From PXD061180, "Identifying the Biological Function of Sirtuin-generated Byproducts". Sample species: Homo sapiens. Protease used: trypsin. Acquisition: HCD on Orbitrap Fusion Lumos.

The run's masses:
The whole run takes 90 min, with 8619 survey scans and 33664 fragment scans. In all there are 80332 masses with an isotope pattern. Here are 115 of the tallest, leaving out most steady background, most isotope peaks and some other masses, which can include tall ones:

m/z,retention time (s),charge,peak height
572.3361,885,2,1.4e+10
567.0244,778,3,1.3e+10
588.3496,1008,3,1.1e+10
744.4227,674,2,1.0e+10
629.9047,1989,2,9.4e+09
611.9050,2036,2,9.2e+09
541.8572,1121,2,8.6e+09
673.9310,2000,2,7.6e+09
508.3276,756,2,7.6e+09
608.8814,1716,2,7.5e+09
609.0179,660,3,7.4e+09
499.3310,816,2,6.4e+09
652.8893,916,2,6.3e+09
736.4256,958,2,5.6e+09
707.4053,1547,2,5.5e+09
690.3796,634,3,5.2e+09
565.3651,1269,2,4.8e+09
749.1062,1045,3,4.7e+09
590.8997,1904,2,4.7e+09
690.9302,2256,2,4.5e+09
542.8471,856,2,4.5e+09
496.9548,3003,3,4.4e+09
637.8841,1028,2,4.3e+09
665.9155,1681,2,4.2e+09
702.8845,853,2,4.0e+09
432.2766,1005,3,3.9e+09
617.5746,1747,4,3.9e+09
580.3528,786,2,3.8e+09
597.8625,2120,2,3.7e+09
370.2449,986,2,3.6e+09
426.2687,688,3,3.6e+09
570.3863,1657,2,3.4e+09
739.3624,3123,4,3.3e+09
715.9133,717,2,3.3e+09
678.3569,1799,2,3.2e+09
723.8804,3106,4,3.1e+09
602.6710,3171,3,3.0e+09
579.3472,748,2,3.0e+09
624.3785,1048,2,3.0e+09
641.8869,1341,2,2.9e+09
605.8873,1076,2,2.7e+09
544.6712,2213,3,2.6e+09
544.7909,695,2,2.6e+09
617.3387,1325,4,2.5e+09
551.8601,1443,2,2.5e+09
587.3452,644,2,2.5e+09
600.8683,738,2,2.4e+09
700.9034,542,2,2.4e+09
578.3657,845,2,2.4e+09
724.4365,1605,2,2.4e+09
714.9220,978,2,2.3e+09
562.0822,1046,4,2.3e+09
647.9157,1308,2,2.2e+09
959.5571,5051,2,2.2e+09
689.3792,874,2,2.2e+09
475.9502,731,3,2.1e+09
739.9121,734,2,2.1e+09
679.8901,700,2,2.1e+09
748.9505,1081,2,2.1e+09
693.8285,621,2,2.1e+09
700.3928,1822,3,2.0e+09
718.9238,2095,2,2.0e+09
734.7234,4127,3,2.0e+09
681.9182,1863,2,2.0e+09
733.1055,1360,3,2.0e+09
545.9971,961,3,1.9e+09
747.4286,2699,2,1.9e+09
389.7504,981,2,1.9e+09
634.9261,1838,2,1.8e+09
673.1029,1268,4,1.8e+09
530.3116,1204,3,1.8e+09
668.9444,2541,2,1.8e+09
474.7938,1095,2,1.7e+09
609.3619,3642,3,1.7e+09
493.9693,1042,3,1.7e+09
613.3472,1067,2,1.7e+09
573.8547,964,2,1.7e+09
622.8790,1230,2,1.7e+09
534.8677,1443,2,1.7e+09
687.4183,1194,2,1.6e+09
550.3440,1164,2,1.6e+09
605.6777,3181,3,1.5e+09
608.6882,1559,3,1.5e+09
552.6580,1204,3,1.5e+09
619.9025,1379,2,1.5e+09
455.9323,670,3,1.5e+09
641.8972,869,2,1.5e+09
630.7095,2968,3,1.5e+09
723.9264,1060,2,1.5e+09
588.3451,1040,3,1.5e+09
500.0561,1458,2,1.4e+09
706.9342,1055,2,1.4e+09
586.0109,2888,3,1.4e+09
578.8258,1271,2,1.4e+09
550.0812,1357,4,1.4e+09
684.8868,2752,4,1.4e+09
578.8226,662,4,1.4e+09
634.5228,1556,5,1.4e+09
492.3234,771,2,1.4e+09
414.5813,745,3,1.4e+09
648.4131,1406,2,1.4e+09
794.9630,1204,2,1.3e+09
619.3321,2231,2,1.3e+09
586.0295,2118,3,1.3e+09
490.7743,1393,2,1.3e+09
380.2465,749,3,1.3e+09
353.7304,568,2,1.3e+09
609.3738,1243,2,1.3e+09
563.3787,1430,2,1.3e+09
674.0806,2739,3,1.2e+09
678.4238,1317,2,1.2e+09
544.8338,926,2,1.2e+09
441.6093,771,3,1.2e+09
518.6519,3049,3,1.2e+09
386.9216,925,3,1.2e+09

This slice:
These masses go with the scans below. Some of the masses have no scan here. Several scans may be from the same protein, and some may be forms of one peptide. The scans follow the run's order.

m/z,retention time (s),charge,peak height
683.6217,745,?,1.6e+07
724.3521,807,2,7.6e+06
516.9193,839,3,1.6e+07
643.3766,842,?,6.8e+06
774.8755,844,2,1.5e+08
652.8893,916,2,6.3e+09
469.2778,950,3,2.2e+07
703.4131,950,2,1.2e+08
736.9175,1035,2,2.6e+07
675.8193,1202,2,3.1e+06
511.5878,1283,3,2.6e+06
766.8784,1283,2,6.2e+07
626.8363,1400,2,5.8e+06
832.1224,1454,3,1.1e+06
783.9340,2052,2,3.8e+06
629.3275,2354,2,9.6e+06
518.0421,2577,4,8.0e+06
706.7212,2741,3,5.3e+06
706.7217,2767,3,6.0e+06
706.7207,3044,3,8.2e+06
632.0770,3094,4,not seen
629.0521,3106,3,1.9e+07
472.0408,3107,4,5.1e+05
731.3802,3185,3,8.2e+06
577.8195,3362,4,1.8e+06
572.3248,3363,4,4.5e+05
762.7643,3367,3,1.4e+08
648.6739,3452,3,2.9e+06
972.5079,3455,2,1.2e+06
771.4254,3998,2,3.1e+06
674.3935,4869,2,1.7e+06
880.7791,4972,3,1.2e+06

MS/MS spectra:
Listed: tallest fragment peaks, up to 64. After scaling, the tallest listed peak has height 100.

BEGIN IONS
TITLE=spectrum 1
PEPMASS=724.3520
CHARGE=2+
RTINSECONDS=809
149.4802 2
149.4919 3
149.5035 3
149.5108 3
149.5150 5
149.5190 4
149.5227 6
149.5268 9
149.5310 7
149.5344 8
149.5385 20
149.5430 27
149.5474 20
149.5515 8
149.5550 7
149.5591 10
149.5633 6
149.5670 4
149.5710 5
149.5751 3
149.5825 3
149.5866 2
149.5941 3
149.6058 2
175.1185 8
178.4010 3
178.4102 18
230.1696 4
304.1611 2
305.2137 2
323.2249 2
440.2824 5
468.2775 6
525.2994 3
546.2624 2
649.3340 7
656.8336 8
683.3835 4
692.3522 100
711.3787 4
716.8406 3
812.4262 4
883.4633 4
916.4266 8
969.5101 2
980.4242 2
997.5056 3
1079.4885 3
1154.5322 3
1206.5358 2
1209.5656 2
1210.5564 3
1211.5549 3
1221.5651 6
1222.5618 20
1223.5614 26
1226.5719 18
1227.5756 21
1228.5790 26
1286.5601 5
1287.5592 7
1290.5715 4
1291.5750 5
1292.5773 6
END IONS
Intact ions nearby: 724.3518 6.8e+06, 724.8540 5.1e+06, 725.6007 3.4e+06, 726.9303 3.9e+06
Shortlist:
#1 [TMTpro]-YGWTANM[Oxidation]ER [90%]
From: Heat shock protein HSP 90-beta (HSP90AB1, P08238) (or a close relative)
Ion assignments:
m/z 175.12: y1
m/z 304.16: y2
m/z 305.21: tag ion
m/z 440.28: a1
m/z 468.28: b1
m/z 525.30: b2
m/z 683.38: a3
m/z 692.35: p-CH4SO^2
m/z 711.38: b3
m/z 812.43: b4
m/z 883.46: b5
m/z 916.43: y8-CH4SO
m/z 969.51: a6
m/z 980.42: y8
m/z 997.51: b6

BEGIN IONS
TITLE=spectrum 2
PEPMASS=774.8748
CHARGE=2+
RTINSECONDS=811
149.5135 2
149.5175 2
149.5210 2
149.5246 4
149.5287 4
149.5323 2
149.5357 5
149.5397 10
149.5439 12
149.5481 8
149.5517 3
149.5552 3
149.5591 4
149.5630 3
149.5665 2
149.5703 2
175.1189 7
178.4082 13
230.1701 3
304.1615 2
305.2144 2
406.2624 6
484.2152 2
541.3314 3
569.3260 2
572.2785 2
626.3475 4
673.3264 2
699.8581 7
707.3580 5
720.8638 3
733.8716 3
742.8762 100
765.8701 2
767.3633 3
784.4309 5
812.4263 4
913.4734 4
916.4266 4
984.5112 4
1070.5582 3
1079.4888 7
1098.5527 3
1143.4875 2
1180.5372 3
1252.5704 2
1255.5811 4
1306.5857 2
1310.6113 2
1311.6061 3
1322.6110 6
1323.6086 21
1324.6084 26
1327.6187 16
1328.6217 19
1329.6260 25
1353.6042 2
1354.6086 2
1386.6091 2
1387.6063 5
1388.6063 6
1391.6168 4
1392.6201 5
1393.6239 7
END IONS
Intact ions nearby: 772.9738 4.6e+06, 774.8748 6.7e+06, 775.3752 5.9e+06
Compared with scan 1, this peptide measures about 101.05 Da heavier. Recurring here: that scan's y1 and y2. Moved by the same mass: scan 1's b1 to 569.33 (b2 here), b2 to 626.35 (b3 here), b3 to 812.43 (b4 here), b4 to 913.47 (b5 here), b5 to 984.51 (b6 here).
Shortlist:
#1 [TMTpro]-TYGWTANM[Oxidation]ER [90%]
From: Heat shock protein HSP 90-beta (HSP90AB1, P08238) (or a close relative)
Ion assignments:
m/z 175.12: y1
m/z 304.16: y2
m/z 305.21: tag ion
m/z 406.26: b1
m/z 541.33: a2
m/z 569.33: b2
m/z 572.28: y5-CH4SO
m/z 626.35: b3
m/z 673.33: y6-CH4SO
m/z 742.88: p-CH4SO^2
m/z 765.87: p-H2O^2
m/z 784.43: a4
m/z 812.43: b4
m/z 913.47: b5
m/z 916.43: y8-CH4SO
m/z 984.51: b6
m/z 1070.56: a7
m/z 1079.49: y9-CH4SO
m/z 1098.55: b7
m/z 1143.49: y9

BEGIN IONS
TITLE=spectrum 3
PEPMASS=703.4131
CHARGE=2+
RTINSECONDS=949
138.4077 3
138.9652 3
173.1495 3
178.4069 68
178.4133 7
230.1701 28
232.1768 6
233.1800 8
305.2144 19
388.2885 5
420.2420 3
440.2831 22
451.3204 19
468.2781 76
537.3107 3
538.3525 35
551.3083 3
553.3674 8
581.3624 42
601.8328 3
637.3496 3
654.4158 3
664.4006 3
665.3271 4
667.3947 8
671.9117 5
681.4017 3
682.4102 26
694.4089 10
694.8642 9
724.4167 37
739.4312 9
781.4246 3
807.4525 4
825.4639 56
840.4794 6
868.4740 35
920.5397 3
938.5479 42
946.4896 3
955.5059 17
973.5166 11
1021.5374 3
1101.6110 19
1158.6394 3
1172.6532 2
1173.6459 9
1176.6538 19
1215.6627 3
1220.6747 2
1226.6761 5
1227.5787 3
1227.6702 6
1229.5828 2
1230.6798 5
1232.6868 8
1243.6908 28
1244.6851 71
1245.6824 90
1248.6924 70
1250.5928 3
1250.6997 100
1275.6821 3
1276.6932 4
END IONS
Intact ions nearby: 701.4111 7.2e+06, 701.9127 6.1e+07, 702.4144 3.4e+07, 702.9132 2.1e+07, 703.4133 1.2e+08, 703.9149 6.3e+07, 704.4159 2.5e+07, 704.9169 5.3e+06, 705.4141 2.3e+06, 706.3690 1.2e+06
Shortlist:
#1 [TMTpro]-YITGESK[TMTpro] [99%]
From: Heat shock protein HSP 90-beta (HSP90AB1, P08238) (or a close relative)
Ion assignments:
m/z 305.21: tag ion
m/z 440.28: a1
m/z 451.32: y1
m/z 468.28: b1
m/z 538.35: y2
m/z 553.37: a2
m/z 581.36: b2
m/z 654.42: a3
m/z 664.40: b3-H2O
m/z 667.39: y3
m/z 682.41: b3
m/z 694.41: p-H2O^2
m/z 724.42: y4
m/z 739.43: b4
m/z 807.45: y5-H2O
m/z 825.46: y5
m/z 840.48: a5
m/z 868.47: b5
m/z 920.54: y6-H2O
m/z 938.55: y6
m/z 955.51: b6

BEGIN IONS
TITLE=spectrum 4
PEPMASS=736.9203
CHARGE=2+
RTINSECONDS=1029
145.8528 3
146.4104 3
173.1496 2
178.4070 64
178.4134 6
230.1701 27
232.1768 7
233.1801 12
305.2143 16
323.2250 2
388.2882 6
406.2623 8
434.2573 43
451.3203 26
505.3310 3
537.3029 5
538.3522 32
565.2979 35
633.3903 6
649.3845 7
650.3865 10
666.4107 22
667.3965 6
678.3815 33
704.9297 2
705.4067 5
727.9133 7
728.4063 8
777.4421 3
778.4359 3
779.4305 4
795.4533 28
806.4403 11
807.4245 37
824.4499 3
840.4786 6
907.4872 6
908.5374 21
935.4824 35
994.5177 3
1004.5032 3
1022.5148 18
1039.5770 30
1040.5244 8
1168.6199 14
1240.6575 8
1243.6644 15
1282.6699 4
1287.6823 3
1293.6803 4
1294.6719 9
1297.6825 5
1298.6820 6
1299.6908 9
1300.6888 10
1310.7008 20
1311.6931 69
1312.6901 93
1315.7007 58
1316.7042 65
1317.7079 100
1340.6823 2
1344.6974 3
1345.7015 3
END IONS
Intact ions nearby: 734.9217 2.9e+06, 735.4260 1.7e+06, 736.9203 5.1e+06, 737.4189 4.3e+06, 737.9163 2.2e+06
Shortlist:
#1 [TMTpro]-EMLQ[Deamidated]QSK[TMTpro] [70%]
#2 [TMTpro]-EMLQQ[Deamidated]SK[TMTpro] [25%]
Too few site-determining ions to place the modification firmly.
From: Heat shock protein HSP 90-beta (HSP90AB1, P08238) (or a close relative)
Ion assignments, assuming the first:
m/z 305.21: tag ion
m/z 406.26: a1
m/z 434.26: b1
m/z 451.32: y1
m/z 537.30: a2
m/z 538.35: y2
m/z 565.30: b2
m/z 649.38: y3-NH3
m/z 650.39: a3
m/z 666.41: y3
m/z 678.38: b3
m/z 727.91: p-H2O^2
m/z 728.41: p-NH3^2
m/z 777.44: y4-H2O
m/z 779.43: a4
m/z 795.45: y4
m/z 807.42: b4
m/z 907.49: a5
m/z 908.54: y5
m/z 935.48: b5
m/z 994.52: a6
m/z 1004.50: b6-H2O
m/z 1022.51: b6
m/z 1039.58: y6

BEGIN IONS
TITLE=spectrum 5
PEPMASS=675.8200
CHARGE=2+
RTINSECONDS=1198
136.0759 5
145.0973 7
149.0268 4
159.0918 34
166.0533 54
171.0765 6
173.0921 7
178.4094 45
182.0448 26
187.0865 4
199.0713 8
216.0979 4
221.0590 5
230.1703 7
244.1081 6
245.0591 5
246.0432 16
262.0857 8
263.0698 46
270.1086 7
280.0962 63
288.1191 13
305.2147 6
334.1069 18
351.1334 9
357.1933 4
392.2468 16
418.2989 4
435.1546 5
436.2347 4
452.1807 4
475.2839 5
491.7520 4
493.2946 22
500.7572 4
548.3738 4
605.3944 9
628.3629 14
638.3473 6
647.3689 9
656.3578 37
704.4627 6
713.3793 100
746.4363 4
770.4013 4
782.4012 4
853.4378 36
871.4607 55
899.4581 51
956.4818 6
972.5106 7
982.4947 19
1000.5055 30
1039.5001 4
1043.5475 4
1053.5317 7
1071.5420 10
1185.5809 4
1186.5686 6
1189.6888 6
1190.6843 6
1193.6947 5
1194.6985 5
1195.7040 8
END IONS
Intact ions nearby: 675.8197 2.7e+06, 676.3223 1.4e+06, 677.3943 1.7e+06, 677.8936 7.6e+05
Shortlist:
#1 [TMTpro]-STYGWTANM[Oxidation] [99%]
From: Heat shock protein HSP 90-beta (HSP90AB1, P08238) (or a close relative)
Ion assignments:
m/z 136.08: immonium Y
m/z 145.10: internal-TA-CO
m/z 159.09: immonium W
m/z 166.05: y1
m/z 173.09: internal-TA
m/z 216.10: y2-CH4SO
m/z 244.11: internal-GW
m/z 262.09: y2-H2O
m/z 263.07: y2-NH3
m/z 280.10: y2
m/z 305.21: tag ion
m/z 334.11: y3-NH3
m/z 351.13: y3
m/z 392.25: b1
m/z 435.15: y4-NH3
m/z 452.18: y4
m/z 475.28: b2-H2O
m/z 493.29: b2
m/z 628.36: a3
m/z 638.35: b3-H2O
m/z 656.36: b3
m/z 713.38: b4
m/z 871.46: a5
m/z 899.46: b5
m/z 972.51: a6
m/z 982.49: b6-H2O
m/z 1000.51: b6
m/z 1043.55: a7
m/z 1053.53: b7-H2O
m/z 1071.54: b7
m/z 1185.58: b8

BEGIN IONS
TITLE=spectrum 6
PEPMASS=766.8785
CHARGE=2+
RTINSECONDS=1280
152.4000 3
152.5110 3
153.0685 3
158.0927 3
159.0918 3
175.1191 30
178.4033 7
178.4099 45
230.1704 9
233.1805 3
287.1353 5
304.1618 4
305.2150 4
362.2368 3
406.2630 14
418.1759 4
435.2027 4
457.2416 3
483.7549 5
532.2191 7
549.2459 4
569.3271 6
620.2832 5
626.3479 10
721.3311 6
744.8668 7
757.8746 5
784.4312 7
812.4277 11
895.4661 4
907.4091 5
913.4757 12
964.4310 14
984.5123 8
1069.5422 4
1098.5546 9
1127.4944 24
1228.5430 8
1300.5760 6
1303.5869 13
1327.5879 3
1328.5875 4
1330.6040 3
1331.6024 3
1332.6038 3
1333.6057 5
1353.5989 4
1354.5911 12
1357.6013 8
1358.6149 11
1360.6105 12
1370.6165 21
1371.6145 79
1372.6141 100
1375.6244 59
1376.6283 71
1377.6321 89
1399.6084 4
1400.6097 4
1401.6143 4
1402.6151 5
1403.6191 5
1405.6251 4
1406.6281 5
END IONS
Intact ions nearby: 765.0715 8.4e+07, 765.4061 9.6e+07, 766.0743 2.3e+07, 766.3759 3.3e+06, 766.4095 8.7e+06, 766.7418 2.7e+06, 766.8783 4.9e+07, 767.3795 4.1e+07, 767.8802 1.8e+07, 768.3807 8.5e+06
Compared with scan 2, the neutral mass is about 15.99 Da lighter. Recurring here: that scan's b2, b3, b4, b5, b6, b7, y1 and y2. Shifted by that mass: that scan's y9 to 1127.49.
Shortlist:
#1 [TMTpro]-TYGWTANMER [99%]
From: Heat shock protein HSP 90-beta (HSP90AB1, P08238) (or a close relative)
Ion assignments:
m/z 158.09: y1-NH3
m/z 159.09: immonium W
m/z 175.12: y1
m/z 287.14: y2-NH3
m/z 304.16: y2
m/z 305.22: tag ion
m/z 406.26: b1
m/z 418.18: y3-NH3
m/z 435.20: y3
m/z 532.22: y4-NH3
m/z 549.25: y4
m/z 569.33: b2
m/z 620.28: y5
m/z 626.35: b3
m/z 721.33: y6
m/z 757.87: p-H2O^2
m/z 784.43: a4
m/z 812.43: b4
m/z 895.47: b5-H2O
m/z 907.41: y7
m/z 913.48: b5
m/z 964.43: y8
m/z 984.51: b6
m/z 1098.55: b7
m/z 1127.49: y9

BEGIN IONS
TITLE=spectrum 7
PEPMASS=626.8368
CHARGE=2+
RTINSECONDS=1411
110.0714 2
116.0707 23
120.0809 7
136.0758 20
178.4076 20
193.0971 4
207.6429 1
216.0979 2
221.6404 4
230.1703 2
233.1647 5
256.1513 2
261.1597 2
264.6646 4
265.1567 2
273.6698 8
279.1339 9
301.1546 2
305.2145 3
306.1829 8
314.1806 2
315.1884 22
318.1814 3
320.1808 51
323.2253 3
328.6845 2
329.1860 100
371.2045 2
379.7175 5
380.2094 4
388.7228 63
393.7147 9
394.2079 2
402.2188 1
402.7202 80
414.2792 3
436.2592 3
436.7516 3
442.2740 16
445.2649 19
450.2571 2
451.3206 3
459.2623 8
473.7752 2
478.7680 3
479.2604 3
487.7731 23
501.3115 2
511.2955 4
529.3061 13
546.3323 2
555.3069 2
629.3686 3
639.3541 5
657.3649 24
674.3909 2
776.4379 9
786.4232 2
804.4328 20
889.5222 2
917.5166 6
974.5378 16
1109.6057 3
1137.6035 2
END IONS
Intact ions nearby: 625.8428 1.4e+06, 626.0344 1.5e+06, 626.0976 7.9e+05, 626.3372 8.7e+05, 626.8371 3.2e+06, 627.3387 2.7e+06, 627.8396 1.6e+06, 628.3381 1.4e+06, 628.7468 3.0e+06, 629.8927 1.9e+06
Shortlist:
#1 [TMTpro]-HSQFIGYP [50%]
#2 [TMTpro]-HSQFLGYP [50%]
These differ only by I and L, which have the same mass.
From: Heat shock protein HSP 90-beta (HSP90AB1, P08238) (or a close relative)
Ion assignments, assuming the first:
m/z 110.07: immonium H
m/z 116.07: y1
m/z 120.08: immonium F
m/z 136.08: immonium Y
m/z 216.10: internal-SQ
m/z 233.16: internal-FI-CO
m/z 261.16: internal-FI
m/z 279.13: y2
m/z 305.21: tag ion
m/z 318.18: internal-FIG
m/z 393.71: b4-H2O^2
m/z 394.21: b4-NH3^2
m/z 402.72: b4^2
m/z 414.28: a1
m/z 442.27: b1
m/z 450.26: b5-H2O^2
m/z 459.26: b5^2
m/z 478.77: b6-H2O^2
m/z 479.26: b6-NH3^2
m/z 487.77: b6^2
m/z 501.31: a2
m/z 511.30: b2-H2O
m/z 529.31: b2
m/z 629.37: a3
m/z 639.35: b3-H2O
m/z 657.36: b3
m/z 776.44: a4
m/z 786.42: b4-H2O
m/z 804.43: b4
m/z 889.52: a5
m/z 917.52: b5
m/z 974.54: b6
m/z 1109.61: a7
m/z 1137.60: b7

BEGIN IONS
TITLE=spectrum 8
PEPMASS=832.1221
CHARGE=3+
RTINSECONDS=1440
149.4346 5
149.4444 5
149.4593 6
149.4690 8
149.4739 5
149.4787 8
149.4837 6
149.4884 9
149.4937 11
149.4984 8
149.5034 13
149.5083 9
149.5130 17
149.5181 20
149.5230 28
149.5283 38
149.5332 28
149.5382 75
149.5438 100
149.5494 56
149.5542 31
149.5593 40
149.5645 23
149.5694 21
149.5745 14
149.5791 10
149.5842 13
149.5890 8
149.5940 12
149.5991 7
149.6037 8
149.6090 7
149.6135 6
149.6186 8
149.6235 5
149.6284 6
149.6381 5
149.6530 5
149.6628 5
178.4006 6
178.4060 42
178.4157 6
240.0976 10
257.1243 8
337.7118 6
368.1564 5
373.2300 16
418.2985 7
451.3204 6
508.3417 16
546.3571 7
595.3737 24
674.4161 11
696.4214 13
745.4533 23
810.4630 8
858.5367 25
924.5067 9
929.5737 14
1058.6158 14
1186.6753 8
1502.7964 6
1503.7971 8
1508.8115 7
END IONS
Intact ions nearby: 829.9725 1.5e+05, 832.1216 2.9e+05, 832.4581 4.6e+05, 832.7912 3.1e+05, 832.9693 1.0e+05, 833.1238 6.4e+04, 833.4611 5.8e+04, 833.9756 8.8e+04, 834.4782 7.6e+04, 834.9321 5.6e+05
Shortlist:
#1 [TMTpro]-LQQALAEQQQQNNTSGK[TMTpro] [99%]
From: Mediator of RNA polymerase II transcription subunit 31 (MED31, Q9Y3C7)
Ion assignments:
m/z 418.30: b1
m/z 451.32: y1
m/z 508.34: y2
m/z 546.36: b2
m/z 595.37: y3
m/z 674.42: b3
m/z 696.42: y4
m/z 745.45: b4
m/z 810.46: y5
m/z 858.54: b5
m/z 924.51: y6
m/z 929.57: b6
m/z 1058.62: b7
m/z 1186.68: b8

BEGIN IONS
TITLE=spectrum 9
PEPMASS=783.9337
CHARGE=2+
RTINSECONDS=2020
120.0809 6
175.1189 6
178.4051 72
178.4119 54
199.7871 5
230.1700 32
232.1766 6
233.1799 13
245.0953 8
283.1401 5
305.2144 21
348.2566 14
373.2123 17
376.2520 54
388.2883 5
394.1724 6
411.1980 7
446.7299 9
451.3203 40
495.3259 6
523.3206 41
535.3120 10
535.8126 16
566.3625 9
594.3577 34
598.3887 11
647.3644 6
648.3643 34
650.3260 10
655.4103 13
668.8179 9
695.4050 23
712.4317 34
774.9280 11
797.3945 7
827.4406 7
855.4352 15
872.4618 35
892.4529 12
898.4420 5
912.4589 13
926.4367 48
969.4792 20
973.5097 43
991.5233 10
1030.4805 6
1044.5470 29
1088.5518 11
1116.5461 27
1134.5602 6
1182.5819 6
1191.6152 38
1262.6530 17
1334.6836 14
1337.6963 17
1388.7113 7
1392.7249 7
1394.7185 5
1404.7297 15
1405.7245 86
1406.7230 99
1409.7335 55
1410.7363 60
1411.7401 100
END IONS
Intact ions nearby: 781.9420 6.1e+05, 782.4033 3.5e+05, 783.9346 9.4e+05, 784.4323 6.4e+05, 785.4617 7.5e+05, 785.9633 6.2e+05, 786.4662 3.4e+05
Shortlist:
#1 [TMTpro]-AFATC[Carbamidomethyl]GGFK[TMTpro] [99%]
From: Synaptophysin-like protein 1 (SYPL1, Q16563)
Ion assignments:
m/z 120.08: immonium F
m/z 305.21: tag ion
m/z 348.26: a1
m/z 376.25: b1
m/z 451.32: y1
m/z 495.33: a2
m/z 523.32: b2
m/z 566.36: a3
m/z 594.36: b3
m/z 598.39: y2
m/z 655.41: y3
m/z 695.41: b4
m/z 712.43: y4
m/z 774.93: p-H2O^2
m/z 827.44: a5
m/z 855.44: b5
m/z 872.46: y5
m/z 912.46: b6
m/z 969.48: b7
m/z 973.51: y6
m/z 1044.55: y7
m/z 1088.55: a8
m/z 1116.55: b8
m/z 1191.62: y8

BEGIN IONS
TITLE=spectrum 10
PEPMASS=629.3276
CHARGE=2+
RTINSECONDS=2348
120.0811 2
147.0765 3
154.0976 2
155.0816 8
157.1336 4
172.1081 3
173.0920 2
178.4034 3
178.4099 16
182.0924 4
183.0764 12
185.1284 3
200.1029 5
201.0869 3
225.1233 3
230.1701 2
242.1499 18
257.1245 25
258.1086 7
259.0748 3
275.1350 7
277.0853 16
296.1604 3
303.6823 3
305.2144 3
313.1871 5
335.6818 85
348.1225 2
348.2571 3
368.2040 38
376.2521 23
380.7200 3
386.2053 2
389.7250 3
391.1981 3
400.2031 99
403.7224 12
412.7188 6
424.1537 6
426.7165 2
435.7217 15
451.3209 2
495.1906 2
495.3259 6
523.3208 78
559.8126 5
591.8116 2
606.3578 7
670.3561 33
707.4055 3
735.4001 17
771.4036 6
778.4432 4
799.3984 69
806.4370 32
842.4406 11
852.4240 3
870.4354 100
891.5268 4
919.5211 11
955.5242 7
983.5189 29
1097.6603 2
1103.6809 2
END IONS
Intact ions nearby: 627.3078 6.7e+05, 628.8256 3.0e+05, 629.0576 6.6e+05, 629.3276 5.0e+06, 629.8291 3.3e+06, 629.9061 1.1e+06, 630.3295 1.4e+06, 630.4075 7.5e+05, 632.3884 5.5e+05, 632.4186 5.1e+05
Shortlist:
#1 [TMTpro]-AFM[Oxidation]EALQAG [99%]
From: Heat shock protein HSP 90-beta (HSP90AB1, P08238) (or a close relative)
Ion assignments:
m/z 120.08: immonium F
m/z 147.08: y2
m/z 157.13: internal-AL-CO
m/z 172.11: internal-QA-CO
m/z 173.09: internal-EA-CO
m/z 183.08: internal-EA-H2O
m/z 185.13: internal-AL
m/z 200.10: internal-QA
m/z 201.09: internal-EA
m/z 242.15: internal-LQ
m/z 257.12: y3-H2O
m/z 258.11: y3-NH3
m/z 259.07: internal-M[Oxidation]E-H2O
m/z 275.14: y3
m/z 277.09: internal-M[Oxidation]E
m/z 305.21: tag ion
m/z 313.19: internal-ALQ
m/z 348.12: internal-M[Oxidation]EA
m/z 348.26: a1
m/z 376.25: b1
m/z 424.15: internal-FM[Oxidation]E
m/z 495.19: internal-FM[Oxidation]EA
m/z 495.33: a2
m/z 523.32: b2
m/z 606.36: b3-CH4SO
m/z 670.36: b3
m/z 735.40: b4-CH4SO
m/z 771.40: a4
m/z 799.40: b4
m/z 806.44: b5-CH4SO
m/z 842.44: a5
m/z 852.42: b5-H2O
m/z 870.44: b5
m/z 919.52: b6-CH4SO
m/z 955.52: a6
m/z 983.52: b6

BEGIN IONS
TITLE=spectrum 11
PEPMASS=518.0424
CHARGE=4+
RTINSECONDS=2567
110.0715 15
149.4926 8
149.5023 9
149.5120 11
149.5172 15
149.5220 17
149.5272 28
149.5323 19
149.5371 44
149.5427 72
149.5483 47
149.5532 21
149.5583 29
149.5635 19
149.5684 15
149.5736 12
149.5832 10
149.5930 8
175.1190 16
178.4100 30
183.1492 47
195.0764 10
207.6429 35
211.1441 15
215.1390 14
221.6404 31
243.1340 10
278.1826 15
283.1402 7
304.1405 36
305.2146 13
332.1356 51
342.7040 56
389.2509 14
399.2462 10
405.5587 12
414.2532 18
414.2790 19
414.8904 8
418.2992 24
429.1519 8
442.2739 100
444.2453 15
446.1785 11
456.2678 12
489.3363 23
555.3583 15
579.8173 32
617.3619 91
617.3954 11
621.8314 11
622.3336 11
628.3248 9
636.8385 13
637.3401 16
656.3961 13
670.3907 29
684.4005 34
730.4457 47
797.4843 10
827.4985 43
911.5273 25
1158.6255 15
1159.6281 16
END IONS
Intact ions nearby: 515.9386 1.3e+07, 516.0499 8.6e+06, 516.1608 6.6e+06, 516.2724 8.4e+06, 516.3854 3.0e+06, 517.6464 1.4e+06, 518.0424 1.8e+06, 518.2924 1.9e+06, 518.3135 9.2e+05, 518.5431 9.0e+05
Shortlist:
#1 [TMTpro]-HLEINPD[Dehydrated]HPIVETLR [85%]
From: Heat shock protein HSP 90-beta (HSP90AB1, P08238)
Ion assignments:
m/z 110.07: immonium H
m/z 175.12: y1
m/z 183.15: internal-PI-CO
m/z 195.08: internal-PD[Dehydrated]
m/z 211.14: internal-PI
m/z 215.14: internal-TL
m/z 221.64: b1^2
m/z 243.13: internal-LE
m/z 278.18: b2^2
m/z 305.21: tag ion
m/z 332.14: internal-PD[Dehydrated]H
m/z 342.70: b3^2
m/z 389.25: y3
m/z 399.25: b4^2
m/z 414.25: y7^2
m/z 414.28: a1
m/z 414.89: b8^3
m/z 442.27: b1
m/z 446.18: internal-NPD[Dehydrated]H
m/z 456.27: b5^2
m/z 555.36: b2
m/z 579.82: y10^2
m/z 617.36: y5
m/z 621.83: b8^2
m/z 622.33: b8^2 M+1
m/z 628.32: y11-NH3^2
m/z 636.84: y11^2
m/z 637.34: y11^2 M+1
m/z 684.40: b3
m/z 730.45: y6
m/z 797.48: b4
m/z 827.50: y7
m/z 911.53: b5
m/z 1158.63: y10
m/z 1159.63: y10 M+1

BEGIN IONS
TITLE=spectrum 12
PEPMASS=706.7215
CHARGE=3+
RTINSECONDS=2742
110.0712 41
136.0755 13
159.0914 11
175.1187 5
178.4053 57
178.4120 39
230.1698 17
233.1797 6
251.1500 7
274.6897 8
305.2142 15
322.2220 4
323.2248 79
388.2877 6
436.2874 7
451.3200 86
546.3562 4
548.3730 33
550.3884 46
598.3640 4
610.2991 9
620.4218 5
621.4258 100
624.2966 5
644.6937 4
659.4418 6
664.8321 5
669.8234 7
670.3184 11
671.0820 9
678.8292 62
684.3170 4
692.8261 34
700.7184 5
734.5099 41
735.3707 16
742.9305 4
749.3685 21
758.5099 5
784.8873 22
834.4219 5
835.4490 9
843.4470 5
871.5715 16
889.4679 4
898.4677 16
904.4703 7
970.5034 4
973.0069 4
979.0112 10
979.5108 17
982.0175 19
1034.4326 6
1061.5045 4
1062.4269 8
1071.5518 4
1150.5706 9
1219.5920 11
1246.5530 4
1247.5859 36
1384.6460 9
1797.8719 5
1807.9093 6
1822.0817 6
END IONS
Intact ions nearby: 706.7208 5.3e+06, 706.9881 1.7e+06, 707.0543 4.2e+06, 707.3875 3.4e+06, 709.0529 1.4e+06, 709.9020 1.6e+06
Shortlist:
#1 [TMTpro]-SLTNDWED[Dehydrated]HLAVK[TMTpro] [85%]
#2 [TMTpro]-SLTNDWE[Dehydrated]DHLAVK[TMTpro] [5%]
Too few site-determining ions to place the modification firmly.
From: Heat shock protein HSP 90-beta (HSP90AB1, P08238) (or a close relative)
Ion assignments, assuming the first:
m/z 110.07: immonium H
m/z 159.09: immonium W
m/z 251.15: internal-HL
m/z 305.21: tag ion
m/z 436.29: y5^2
m/z 451.32: y1
m/z 550.39: y2
m/z 621.43: y3
m/z 684.32: b9-NH3^2
m/z 692.83: b9^2
m/z 700.72: p-H2O^3
m/z 734.51: y4
m/z 749.37: b10^2
m/z 784.89: b11^2
m/z 834.42: b12^2
m/z 835.45: b5
m/z 871.57: y5
m/z 1150.57: b7
m/z 1219.59: a8
m/z 1247.59: b8
m/z 1384.65: b9

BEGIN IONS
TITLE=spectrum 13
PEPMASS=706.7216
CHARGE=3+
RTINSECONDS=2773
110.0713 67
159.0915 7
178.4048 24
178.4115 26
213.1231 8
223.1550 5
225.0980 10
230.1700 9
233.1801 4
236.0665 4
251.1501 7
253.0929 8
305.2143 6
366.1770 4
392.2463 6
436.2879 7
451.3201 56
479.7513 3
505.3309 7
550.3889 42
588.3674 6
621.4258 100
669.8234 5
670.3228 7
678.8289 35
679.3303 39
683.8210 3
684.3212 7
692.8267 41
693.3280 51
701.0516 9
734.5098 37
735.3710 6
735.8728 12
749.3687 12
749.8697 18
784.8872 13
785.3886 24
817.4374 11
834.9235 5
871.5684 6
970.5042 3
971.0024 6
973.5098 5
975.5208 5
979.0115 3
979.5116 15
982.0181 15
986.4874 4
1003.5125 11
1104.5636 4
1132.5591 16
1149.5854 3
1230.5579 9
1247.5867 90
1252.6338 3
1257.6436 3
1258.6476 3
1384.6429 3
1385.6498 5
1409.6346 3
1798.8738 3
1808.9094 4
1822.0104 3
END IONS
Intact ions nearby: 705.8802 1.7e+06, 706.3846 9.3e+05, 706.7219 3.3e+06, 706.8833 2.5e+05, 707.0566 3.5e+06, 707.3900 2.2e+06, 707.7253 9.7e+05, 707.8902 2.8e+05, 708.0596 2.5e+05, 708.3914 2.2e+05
Same precursor as scan 12. A modification may sit on another residue here, which would move the fragments between the two sites. Recurring here: scan 12's b10^2, b11^2, y1, y2, y3, y4, y5 and y5^2.
Shortlist:
#1 [TMTpro]-SLT[Dehydrated]NDWEDHLAVK[TMTpro] [60%]
#2 [TMTpro]-SLTND[Dehydrated]WEDHLAVK[TMTpro] [25%]
Too few site-determining ions to place the modification firmly.
From: Heat shock protein HSP 90-beta (HSP90AB1, P08238) (or a close relative)
Ion assignments, assuming the first:
m/z 110.07: immonium H
m/z 159.09: immonium W
m/z 223.16: internal-HL-CO
m/z 225.10: internal-DH-CO
m/z 251.15: internal-HL
m/z 253.09: internal-DH
m/z 305.21: tag ion
m/z 366.18: internal-DHL
m/z 392.25: b1
m/z 436.29: y5^2
m/z 451.32: y1
m/z 505.33: b2
m/z 550.39: y2
m/z 588.37: b3
m/z 621.43: y3
m/z 683.82: b9-H2O^2
m/z 692.83: b9^2
m/z 693.33: b9^2 M+1
m/z 701.05: p-NH3^3
m/z 734.51: y4
m/z 749.37: b10^2
m/z 749.87: b10^2 M+1
m/z 784.89: b11^2
m/z 785.39: b11^2 M+1
m/z 817.44: b5
m/z 871.57: y5
m/z 975.52: a6
m/z 986.49: b6-NH3
m/z 1003.51: b6
m/z 1104.56: a7
m/z 1132.56: b7
m/z 1230.56: b8-NH3
m/z 1247.59: b8
m/z 1384.64: b9
m/z 1385.65: b9 M+1

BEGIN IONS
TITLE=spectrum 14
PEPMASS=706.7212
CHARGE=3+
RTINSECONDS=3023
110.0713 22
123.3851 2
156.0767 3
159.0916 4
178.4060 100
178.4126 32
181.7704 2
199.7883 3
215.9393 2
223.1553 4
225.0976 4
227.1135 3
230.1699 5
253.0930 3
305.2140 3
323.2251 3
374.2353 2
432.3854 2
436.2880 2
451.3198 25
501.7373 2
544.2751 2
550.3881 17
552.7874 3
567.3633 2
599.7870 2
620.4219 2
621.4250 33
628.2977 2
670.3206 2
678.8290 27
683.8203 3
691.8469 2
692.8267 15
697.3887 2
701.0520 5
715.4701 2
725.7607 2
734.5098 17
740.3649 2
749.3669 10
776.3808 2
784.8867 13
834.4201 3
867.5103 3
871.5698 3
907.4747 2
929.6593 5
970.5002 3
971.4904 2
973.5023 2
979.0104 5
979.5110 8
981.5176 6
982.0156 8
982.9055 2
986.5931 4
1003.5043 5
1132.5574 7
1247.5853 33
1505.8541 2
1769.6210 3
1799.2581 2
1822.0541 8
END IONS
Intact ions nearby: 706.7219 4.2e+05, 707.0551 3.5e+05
Shortlist:
#1 [TMTpro]-S[Dehydrated]LTNDWEDHLAVK[TMTpro] [45%]
#2 [TMTpro]-SLTND[Dehydrated]WEDHLAVK[TMTpro] [20%]
#3 [TMTpro]-SLT[Dehydrated]NDWEDHLAVK[TMTpro] [20%]
Too few site-determining ions to place the modification firmly.
From: Heat shock protein HSP 90-beta (HSP90AB1, P08238) (or a close relative)
Ion assignments, assuming the first:
m/z 110.07: immonium H
m/z 159.09: immonium W
m/z 225.10: internal-DH-CO
m/z 253.09: internal-DH
m/z 305.21: tag ion
m/z 374.24: b1
m/z 436.29: y5^2
m/z 451.32: y1
m/z 550.39: y2
m/z 621.43: y3
m/z 683.82: b9-H2O^2
m/z 692.83: b9^2
m/z 734.51: y4
m/z 740.36: b10-H2O^2
m/z 749.37: b10^2
m/z 784.89: b11^2
m/z 834.42: b12^2
m/z 871.57: y5
m/z 986.59: y6
m/z 1132.56: b7
m/z 1247.59: b8

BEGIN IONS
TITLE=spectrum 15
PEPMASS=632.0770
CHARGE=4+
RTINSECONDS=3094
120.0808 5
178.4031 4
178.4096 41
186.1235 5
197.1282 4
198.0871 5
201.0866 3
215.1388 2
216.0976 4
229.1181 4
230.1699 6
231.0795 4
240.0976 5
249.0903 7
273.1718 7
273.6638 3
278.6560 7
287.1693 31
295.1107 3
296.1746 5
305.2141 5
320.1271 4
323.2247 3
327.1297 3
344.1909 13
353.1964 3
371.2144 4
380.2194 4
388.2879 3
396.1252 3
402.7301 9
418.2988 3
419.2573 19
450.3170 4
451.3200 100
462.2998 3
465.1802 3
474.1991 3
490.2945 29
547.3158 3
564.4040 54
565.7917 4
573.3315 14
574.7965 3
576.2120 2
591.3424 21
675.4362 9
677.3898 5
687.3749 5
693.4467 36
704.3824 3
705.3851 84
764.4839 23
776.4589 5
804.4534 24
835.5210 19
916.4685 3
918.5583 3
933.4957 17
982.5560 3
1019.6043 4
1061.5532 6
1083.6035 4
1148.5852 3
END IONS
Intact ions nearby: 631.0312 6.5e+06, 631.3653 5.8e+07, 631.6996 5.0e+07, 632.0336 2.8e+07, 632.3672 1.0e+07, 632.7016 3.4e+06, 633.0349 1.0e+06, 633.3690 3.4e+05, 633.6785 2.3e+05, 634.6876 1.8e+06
Shortlist:
#1 [TMTpro]-NATNVEQSFM[Oxidation]TM[Oxidation]AAEIK[TMTpro] [99%]
From: Ras-related protein Rab-1A (RAB1A, P62820)
Ion assignments:
m/z 120.08: immonium F
m/z 198.09: internal-TN-H2O
m/z 201.09: internal-AE
m/z 216.10: internal-TN
m/z 229.12: internal-VE
m/z 231.08: internal-M[Oxidation]T-H2O
m/z 249.09: internal-M[Oxidation]T
m/z 295.11: internal-FM[Oxidation]
m/z 305.21: tag ion
m/z 320.13: internal-TM[Oxidation]A
m/z 396.13: internal-M[Oxidation]TM[Oxidation]
m/z 419.26: b1
m/z 451.32: y1
m/z 462.30: a2
m/z 490.29: b2
m/z 564.40: y2
m/z 573.33: b3-H2O
m/z 591.34: b3
m/z 675.44: y3-H2O
m/z 677.39: a4
m/z 687.37: b4-H2O
m/z 693.45: y3
m/z 705.39: b4
m/z 764.48: y4
m/z 776.46: a5
m/z 804.45: b5
m/z 835.52: y5
m/z 916.47: b6-NH3
m/z 918.56: y6-CH4SO
m/z 933.50: b6
m/z 982.56: y6
m/z 1019.60: y7-CH4SO
m/z 1061.55: b7
m/z 1083.60: y7
m/z 1148.59: b8

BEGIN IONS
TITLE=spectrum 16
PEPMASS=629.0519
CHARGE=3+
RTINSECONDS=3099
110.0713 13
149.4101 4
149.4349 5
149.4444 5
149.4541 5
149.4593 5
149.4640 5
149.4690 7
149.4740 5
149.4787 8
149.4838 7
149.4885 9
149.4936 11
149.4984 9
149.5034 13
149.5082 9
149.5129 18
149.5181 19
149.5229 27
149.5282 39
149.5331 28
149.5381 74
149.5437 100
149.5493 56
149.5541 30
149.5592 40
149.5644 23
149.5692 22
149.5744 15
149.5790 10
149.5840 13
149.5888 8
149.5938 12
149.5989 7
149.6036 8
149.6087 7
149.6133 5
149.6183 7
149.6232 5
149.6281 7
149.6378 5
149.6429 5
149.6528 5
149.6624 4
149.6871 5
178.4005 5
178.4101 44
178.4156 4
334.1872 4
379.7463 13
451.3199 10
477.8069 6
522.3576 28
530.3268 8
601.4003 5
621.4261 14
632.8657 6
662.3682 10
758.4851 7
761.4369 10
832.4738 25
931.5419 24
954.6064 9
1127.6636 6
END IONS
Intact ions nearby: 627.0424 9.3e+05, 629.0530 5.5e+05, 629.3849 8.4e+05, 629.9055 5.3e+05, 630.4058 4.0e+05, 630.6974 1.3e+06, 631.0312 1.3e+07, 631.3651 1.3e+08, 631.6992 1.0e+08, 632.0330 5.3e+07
Shortlist:
#1 [TMTpro]-IDEVAVPVHVAK[TMTpro] [99%]
From: DNA-directed RNA polymerase III subunit RPC1 (POLR3A, O14802)
Ion assignments:
m/z 110.07: immonium H
m/z 379.75: y4^2
m/z 451.32: y1
m/z 477.81: y6^2
m/z 522.36: y2
m/z 621.43: y3
m/z 632.87: b9^2
m/z 662.37: b3
m/z 758.49: y4
m/z 761.44: b4
m/z 832.47: b5
m/z 931.54: b6
m/z 954.61: y6
m/z 1127.66: b8

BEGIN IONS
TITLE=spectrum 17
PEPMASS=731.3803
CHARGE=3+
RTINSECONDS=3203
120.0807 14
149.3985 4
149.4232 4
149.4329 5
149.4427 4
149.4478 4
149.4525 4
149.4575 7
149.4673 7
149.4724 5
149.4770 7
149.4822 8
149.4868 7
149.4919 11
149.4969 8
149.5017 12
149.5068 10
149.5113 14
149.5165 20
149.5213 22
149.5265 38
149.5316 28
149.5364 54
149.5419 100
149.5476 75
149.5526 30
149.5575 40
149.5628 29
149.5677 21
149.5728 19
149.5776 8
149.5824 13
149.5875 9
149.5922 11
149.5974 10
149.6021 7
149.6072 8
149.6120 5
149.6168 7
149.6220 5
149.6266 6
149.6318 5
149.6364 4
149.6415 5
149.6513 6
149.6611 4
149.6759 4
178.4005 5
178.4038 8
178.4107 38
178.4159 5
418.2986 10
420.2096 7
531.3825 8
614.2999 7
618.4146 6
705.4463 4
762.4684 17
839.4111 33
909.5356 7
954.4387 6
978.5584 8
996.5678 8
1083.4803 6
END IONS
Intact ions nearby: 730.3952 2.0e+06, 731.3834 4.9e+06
Shortlist:
#1 [TMTpro]-LLSSGFSLEDPQTHSNR [99%]
From: Heat shock protein HSP 90-beta (HSP90AB1, P08238)
Ion assignments:
m/z 120.08: immonium F
m/z 418.30: b1
m/z 420.21: y7^2
m/z 531.38: b2
m/z 614.30: y5
m/z 618.41: b3
m/z 705.45: b4
m/z 762.47: b5
m/z 839.41: y7
m/z 909.54: b6
m/z 954.44: y8
m/z 978.56: b7-H2O
m/z 996.57: b7
m/z 1083.48: y9

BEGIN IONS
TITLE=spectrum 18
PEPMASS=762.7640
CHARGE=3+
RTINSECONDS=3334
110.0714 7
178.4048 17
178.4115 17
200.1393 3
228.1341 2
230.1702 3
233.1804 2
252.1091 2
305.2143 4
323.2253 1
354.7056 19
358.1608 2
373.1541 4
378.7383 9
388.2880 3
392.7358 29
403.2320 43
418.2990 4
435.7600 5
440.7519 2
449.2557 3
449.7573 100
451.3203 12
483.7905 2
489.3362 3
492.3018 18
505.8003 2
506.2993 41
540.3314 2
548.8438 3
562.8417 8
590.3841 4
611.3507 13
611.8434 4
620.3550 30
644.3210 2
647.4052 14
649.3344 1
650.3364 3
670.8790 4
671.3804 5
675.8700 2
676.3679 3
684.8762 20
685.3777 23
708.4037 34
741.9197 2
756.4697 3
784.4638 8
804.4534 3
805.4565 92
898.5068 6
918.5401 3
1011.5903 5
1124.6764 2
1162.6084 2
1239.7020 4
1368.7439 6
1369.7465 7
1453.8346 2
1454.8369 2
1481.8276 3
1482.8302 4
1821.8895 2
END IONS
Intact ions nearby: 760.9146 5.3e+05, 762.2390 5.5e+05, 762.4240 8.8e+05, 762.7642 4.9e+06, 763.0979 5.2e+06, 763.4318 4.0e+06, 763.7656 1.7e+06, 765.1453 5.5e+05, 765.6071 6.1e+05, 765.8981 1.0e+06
Shortlist:
#1 [TMTpro]-IATGHNIIDELPPC[Carbamidomethyl]K[TMTpro] [99%]
From: Synaptophysin-like protein 1 (SYPL1, Q16563)
Ion assignments:
m/z 110.07: immonium H
m/z 200.14: internal-NI-CO
m/z 228.13: internal-NI
m/z 252.11: internal-HN
m/z 305.21: tag ion
m/z 354.71: y3^2
m/z 358.16: internal-IDE
m/z 392.74: b5^2
m/z 403.23: y4^2
m/z 418.30: b1
m/z 440.75: b6-H2O^2
m/z 449.76: b6^2
m/z 451.32: y1
m/z 489.34: b2
m/z 506.30: b7^2
m/z 562.84: b8^2
m/z 590.38: b3
m/z 611.35: y2
m/z 611.84: b9-NH3^2
m/z 620.36: b9^2
m/z 647.41: b4
m/z 675.87: b10-H2O^2
m/z 676.37: b10-NH3^2
m/z 684.88: b10^2
m/z 685.38: b10^2 M+1
m/z 708.40: y3
m/z 756.47: a5
m/z 784.46: b5
m/z 805.46: y4
m/z 898.51: b6
m/z 918.54: y5
m/z 1011.59: b7
m/z 1124.68: b8
m/z 1162.61: y7
m/z 1239.70: b9
m/z 1368.74: b10
m/z 1369.75: b10 M+1
m/z 1453.83: a11
m/z 1454.84: a11 M+1
m/z 1481.83: b11
m/z 1482.83: b11 M+1

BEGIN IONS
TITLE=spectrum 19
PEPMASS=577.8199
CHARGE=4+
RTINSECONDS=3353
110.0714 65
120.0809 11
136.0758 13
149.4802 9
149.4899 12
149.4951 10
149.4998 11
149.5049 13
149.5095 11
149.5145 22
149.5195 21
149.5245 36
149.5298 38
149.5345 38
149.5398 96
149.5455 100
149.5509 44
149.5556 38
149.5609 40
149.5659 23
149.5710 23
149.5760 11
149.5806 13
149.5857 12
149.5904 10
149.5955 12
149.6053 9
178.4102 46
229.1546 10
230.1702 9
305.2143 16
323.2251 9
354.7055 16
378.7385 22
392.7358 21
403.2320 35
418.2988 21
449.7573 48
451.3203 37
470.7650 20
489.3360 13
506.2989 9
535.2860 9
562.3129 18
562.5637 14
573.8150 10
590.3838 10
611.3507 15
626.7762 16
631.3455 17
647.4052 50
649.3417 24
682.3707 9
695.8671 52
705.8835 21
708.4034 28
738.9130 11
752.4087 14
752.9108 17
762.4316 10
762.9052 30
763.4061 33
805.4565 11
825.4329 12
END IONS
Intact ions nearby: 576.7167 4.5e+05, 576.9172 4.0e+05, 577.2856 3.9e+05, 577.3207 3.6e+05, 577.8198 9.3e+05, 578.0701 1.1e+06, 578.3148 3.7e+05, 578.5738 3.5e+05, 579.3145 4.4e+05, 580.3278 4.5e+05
Relative to scan 18, the neutral mass is about 21.98 Da heavier. Recurring here: scan 18's b6^2, b7^2, y1, y2, y3, y3^2, y4 and y4^2. Shifted by that mass, divided by the ion's charge: scan 18's b10^2 to 695.87.
Shortlist:
#1 [TMTpro]-IATGHNIIDELPPC[Carbamidomethyl]K[TMTpro] and a sodium ion in place of a proton (+21.982 Da), position not fixed by the fragments [90%]
From: Synaptophysin-like protein 1 (SYPL1, Q16563)
Ion assignments:
m/z 110.07: immonium H
m/z 305.21: tag ion
m/z 354.71: y3^2
m/z 392.74: b5^2
m/z 403.23: y4^2
m/z 418.30: b1
m/z 449.76: b6^2
m/z 451.32: y1
m/z 489.34: b2
m/z 506.30: b7^2
m/z 535.29: y6^2
m/z 590.38: b3
m/z 611.35: y2
m/z 647.41: b4
m/z 649.34: y8^2
m/z 695.87: b10^2
m/z 705.88: y9^2
m/z 708.40: y3
m/z 752.41: b11^2
m/z 752.91: b11^2 M+1
m/z 762.91: y10^2
m/z 763.41: y10^2 M+1
m/z 805.46: y4

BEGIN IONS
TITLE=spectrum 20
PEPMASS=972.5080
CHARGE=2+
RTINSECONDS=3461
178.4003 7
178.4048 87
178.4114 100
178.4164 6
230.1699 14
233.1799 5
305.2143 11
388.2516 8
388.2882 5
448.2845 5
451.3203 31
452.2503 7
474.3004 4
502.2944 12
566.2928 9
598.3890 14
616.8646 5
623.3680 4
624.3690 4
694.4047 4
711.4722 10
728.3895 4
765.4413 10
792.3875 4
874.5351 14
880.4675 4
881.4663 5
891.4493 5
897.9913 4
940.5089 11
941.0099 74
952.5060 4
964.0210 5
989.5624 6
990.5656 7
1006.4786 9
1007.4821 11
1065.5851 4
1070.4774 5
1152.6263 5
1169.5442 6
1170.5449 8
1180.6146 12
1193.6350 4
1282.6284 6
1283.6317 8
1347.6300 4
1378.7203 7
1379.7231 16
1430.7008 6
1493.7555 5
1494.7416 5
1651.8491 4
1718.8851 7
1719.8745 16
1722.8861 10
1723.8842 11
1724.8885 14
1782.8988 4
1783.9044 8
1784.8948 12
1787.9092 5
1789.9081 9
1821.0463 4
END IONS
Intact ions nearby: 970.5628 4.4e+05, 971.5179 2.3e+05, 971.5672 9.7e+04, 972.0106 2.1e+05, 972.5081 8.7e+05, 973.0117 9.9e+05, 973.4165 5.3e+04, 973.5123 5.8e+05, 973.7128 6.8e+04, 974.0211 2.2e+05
Shortlist:
#1 [TMTpro]-M[Oxidation]NPEYDYLFK[TMTpro] [99%]
From: Ras-related protein Rab-1A (RAB1A, P62820) (or a close relative)
Ion assignments:
m/z 305.21: tag ion
m/z 451.32: y1
m/z 452.25: b1
m/z 502.29: b2-CH4SO
m/z 566.29: b2
m/z 598.39: y2
m/z 711.47: y3
m/z 728.39: b4-CH4SO
m/z 792.39: b4
m/z 874.54: y4
m/z 891.45: b5-CH4SO
m/z 940.51: p-CH4SO^2
m/z 989.56: y5
m/z 990.57: y5 M+1
m/z 1006.48: b6-CH4SO
m/z 1007.48: b6-CH4SO M+1
m/z 1070.48: b6
m/z 1152.63: y6
m/z 1169.54: b7-CH4SO
m/z 1170.54: b7-CH4SO M+1
m/z 1282.63: b8-CH4SO
m/z 1283.63: b8-CH4SO M+1
m/z 1378.72: y8

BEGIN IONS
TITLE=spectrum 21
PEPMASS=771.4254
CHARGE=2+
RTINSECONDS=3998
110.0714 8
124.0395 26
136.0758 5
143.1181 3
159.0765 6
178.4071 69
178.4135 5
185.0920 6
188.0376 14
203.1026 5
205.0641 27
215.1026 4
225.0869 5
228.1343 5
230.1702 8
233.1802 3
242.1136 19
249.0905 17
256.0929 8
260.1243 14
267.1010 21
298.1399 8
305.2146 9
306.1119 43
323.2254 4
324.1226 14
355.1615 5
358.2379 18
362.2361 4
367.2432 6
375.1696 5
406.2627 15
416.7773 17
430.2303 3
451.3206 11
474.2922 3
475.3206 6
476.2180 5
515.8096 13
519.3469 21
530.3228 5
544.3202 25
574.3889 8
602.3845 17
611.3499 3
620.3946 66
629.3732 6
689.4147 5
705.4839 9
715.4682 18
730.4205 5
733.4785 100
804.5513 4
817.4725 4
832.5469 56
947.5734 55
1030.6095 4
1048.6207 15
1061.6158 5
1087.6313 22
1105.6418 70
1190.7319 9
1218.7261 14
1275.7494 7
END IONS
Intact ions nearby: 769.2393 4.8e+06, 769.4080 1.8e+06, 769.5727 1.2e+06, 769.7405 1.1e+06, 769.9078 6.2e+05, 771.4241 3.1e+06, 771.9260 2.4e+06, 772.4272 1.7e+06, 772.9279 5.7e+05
Shortlist:
#1 [TMTpro]-TLTIVDTGIGM[Oxidation]T [50%]
#2 [TMTpro]-TLTLVDTGIGM[Oxidation]T [50%]
These differ only by I and L, which have the same mass.
From: Heat shock protein HSP 90-beta (HSP90AB1, P08238) (or a close relative)
Ion assignments, assuming the first:
m/z 159.08: internal-TG
m/z 203.10: y2-CH4SO
m/z 205.06: internal-GM[Oxidation]
m/z 215.10: internal-VD
m/z 228.13: internal-GIG
m/z 249.09: y2-H2O
m/z 260.12: y3-CH4SO
m/z 267.10: y2
m/z 305.21: tag ion
m/z 306.11: y3-H2O
m/z 324.12: y3
m/z 375.17: internal-GIGM[Oxidation]
m/z 406.26: b1
m/z 430.23: y5-CH4SO
m/z 476.22: y5-H2O
m/z 519.35: b2
m/z 602.38: b3-H2O
m/z 620.39: b3
m/z 705.48: a4
m/z 715.47: b4-H2O
m/z 733.48: b4
m/z 804.55: a5
m/z 832.55: b5
m/z 947.57: b6
m/z 1030.61: b7-H2O
m/z 1048.62: b7
m/z 1087.63: b8-H2O
m/z 1105.64: b8
m/z 1190.73: a9
m/z 1218.73: b9
m/z 1275.75: b10

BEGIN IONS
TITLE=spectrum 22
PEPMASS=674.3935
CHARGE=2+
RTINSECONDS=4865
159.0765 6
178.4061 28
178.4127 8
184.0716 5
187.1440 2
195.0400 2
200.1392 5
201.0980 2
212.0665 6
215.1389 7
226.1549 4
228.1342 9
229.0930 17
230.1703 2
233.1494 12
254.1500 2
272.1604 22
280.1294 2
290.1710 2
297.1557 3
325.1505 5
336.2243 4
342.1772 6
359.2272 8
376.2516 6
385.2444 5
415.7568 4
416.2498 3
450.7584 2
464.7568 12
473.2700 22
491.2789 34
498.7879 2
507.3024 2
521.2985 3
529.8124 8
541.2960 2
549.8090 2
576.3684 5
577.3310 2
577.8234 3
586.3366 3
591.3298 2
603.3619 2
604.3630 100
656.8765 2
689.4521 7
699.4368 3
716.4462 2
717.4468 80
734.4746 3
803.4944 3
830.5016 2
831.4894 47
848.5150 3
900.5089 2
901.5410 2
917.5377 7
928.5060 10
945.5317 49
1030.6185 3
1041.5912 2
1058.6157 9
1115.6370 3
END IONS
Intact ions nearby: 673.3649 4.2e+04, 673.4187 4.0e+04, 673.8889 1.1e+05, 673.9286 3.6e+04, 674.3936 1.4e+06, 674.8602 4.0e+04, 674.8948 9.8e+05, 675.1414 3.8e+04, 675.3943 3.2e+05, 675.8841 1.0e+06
Shortlist:
#1 [TMTpro]-ADLINNLGTI [99%]
From: Heat shock protein HSP 90-beta (HSP90AB1, P08238) (or a close relative)
Ion assignments:
m/z 159.08: internal-GT
m/z 200.14: internal-IN-CO
m/z 201.10: internal-NN-CO
m/z 215.14: y2-H2O
m/z 228.13: internal-IN
m/z 229.09: internal-NN
m/z 233.15: y2
m/z 272.16: y3-H2O
m/z 290.17: y3
m/z 342.18: internal-INN
m/z 376.25: b1
m/z 385.24: y4-H2O
m/z 473.27: b2-H2O
m/z 491.28: b2
m/z 576.37: a3
m/z 604.36: b3
m/z 689.45: a4
m/z 699.44: b4-H2O
m/z 717.45: b4
m/z 803.49: a5
m/z 831.49: b5
m/z 917.54: a6
m/z 928.51: b6-NH3
m/z 945.53: b6
m/z 1030.62: a7
m/z 1041.59: b7-NH3
m/z 1058.62: b7
m/z 1115.64: b8

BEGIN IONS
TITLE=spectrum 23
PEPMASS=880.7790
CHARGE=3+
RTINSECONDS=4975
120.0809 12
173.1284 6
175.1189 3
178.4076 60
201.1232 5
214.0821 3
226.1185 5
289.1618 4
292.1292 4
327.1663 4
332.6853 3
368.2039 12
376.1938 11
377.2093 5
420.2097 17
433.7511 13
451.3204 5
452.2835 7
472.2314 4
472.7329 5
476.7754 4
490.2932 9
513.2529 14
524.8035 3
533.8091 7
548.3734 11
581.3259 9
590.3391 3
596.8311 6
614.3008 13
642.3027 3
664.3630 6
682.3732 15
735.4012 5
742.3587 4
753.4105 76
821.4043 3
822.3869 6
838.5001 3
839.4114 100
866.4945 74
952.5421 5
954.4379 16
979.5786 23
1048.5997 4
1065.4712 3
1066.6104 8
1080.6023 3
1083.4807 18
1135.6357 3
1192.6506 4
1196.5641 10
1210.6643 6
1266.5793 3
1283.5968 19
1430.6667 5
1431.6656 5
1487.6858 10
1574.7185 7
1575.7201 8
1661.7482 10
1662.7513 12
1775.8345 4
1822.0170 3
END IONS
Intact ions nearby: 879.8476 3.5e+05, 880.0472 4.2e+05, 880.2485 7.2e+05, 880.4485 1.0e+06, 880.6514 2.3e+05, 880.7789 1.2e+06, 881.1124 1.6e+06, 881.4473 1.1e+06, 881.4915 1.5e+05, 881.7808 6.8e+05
Compared with scan 17, the neutral mass is about 448.20 Da heavier. The peaks in common include that scan's y5, y7, y7^2, y8 and y9. Shifted by that mass: that scan's b1 to 866.49 (b5 here), b2 to 979.58 (b6 here), b3 to 1066.61 (b7 here), b5 to 1210.66 (b9 here).
Shortlist:
#1 [TMTpro]-FETALLSSGFSLEDPQTHSNR [99%]
From: Heat shock protein HSP 90-beta (HSP90AB1, P08238)
Ion assignments:
m/z 120.08: immonium F
m/z 173.13: internal-LS-CO
m/z 175.12: y1
m/z 201.12: internal-LS
m/z 226.12: internal-PQ
m/z 289.16: y2
m/z 292.13: internal-SGF
m/z 327.17: internal-PQT
m/z 376.19: y3
m/z 420.21: y7^2
m/z 452.28: b1
m/z 513.25: y4
m/z 581.33: b2
m/z 614.30: y5
m/z 642.30: y11^2
m/z 664.36: b3-H2O
m/z 682.37: b3
m/z 735.40: b4-H2O
m/z 742.36: y6
m/z 753.41: b4
m/z 821.40: y7-H2O
m/z 822.39: y7-NH3
m/z 838.50: a5
m/z 839.41: y7
m/z 866.49: b5
m/z 954.44: y8
m/z 979.58: b6
m/z 1048.60: b7-H2O
m/z 1065.47: y9-H2O
m/z 1066.61: b7
m/z 1083.48: y9
m/z 1135.64: b8-H2O
m/z 1192.65: b9-H2O
m/z 1196.56: y10
m/z 1210.66: b9
m/z 1266.58: y11-NH3
m/z 1283.60: y11
m/z 1430.67: y12
m/z 1431.67: y12 M+1
m/z 1487.69: y13
m/z 1574.72: y14
m/z 1575.72: y14 M+1
m/z 1661.75: y15
m/z 1662.75: y15 M+1

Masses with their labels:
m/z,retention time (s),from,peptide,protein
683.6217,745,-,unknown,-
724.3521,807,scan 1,[TMTpro]-YGWTANM[Oxidation]ER,HSP90AB1 (or a close relative)
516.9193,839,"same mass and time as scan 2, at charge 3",[TMTpro]-TYGWTANM[Oxidation]ER,HSP90AB1 (or a close relative)
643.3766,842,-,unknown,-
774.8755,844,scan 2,[TMTpro]-TYGWTANM[Oxidation]ER,HSP90AB1 (or a close relative)
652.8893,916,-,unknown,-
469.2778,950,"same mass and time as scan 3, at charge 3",[TMTpro]-YITGESK[TMTpro],HSP90AB1 (or a close relative)
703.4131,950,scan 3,[TMTpro]-YITGESK[TMTpro],HSP90AB1 (or a close relative)
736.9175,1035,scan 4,[TMTpro]-EMLQ[Deamidated]QSK[TMTpro] (site uncertain),HSP90AB1 (or a close relative)
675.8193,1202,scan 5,[TMTpro]-STYGWTANM[Oxidation],HSP90AB1 (or a close relative)
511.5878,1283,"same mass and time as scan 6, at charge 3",[TMTpro]-TYGWTANMER,HSP90AB1 (or a close relative)
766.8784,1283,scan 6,[TMTpro]-TYGWTANMER,HSP90AB1 (or a close relative)
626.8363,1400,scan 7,[TMTpro]-HSQFIGYP (I or L uncertain),HSP90AB1 (or a close relative)
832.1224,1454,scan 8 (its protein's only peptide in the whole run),[TMTpro]-LQQALAEQQQQNNTSGK[TMTpro],MED31 (rests on one peptide)
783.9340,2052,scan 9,[TMTpro]-AFATC[Carbamidomethyl]GGFK[TMTpro],SYPL1
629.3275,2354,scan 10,[TMTpro]-AFM[Oxidation]EALQAG,HSP90AB1 (or a close relative)
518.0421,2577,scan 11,[TMTpro]-HLEINPD[Dehydrated]HPIVETLR,HSP90AB1
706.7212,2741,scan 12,[TMTpro]-SLTNDWED[Dehydrated]HLAVK[TMTpro] (site uncertain),HSP90AB1 (or a close relative)
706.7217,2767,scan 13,[TMTpro]-SLT[Dehydrated]NDWEDHLAVK[TMTpro] (site uncertain),HSP90AB1 (or a close relative)
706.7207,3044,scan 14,[TMTpro]-S[Dehydrated]LTNDWEDHLAVK[TMTpro] (site uncertain),HSP90AB1 (or a close relative)
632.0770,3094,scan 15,[TMTpro]-NATNVEQSFM[Oxidation]TM[Oxidation]AAEIK[TMTpro],RAB1A
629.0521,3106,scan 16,[TMTpro]-IDEVAVPVHVAK[TMTpro],POLR3A
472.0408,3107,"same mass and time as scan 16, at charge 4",[TMTpro]-IDEVAVPVHVAK[TMTpro],POLR3A
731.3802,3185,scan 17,[TMTpro]-LLSSGFSLEDPQTHSNR,HSP90AB1
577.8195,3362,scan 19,[TMTpro]-IATGHNIIDELPPC[Carbamidomethyl]K[TMTpro] with a sodium ion in place of a proton (+21.982 Da) (unlocalised),SYPL1
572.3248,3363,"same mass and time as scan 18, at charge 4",[TMTpro]-IATGHNIIDELPPC[Carbamidomethyl]K[TMTpro],SYPL1
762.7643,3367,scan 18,[TMTpro]-IATGHNIIDELPPC[Carbamidomethyl]K[TMTpro],SYPL1
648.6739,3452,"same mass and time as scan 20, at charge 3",[TMTpro]-M[Oxidation]NPEYDYLFK[TMTpro],RAB1A (or a close relative)
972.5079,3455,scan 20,[TMTpro]-M[Oxidation]NPEYDYLFK[TMTpro],RAB1A (or a close relative)
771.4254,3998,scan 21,[TMTpro]-TLTIVDTGIGM[Oxidation]T (I or L uncertain),HSP90AB1 (or a close relative)
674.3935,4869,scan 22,[TMTpro]-ADLINNLGTI,HSP90AB1 (or a close relative)
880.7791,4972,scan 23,[TMTpro]-FETALLSSGFSLEDPQTHSNR,HSP90AB1

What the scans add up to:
- Scans 1, 2, 3, 4, 5, 6, 7, 10, 11, 12, 13, 14, 17, 21, 22 and 23: 13 peptides of Heat shock protein HSP 90-beta (HSP90AB1, P08238). These scans cover residues 83-94, 96-105, 112-120, 205-212, 307-319, 393-399, 485-491, 594-604, 625-639 and 659-679 of its 724 residues. 10 of the peptides could also come from a close relative.
- Scans 9, 18 and 19: 2 peptides of Synaptophysin-like protein 1 (SYPL1, Q16563). These scans cover residues 47-55 and 180-194 of its 259 residues.
- Scans 15 and 20: 2 peptides of Ras-related protein Rab-1A (RAB1A, P62820). These scans cover residues 4-13 and 157-173 of its 205 residues. 1 of the peptides could also come from a close relative.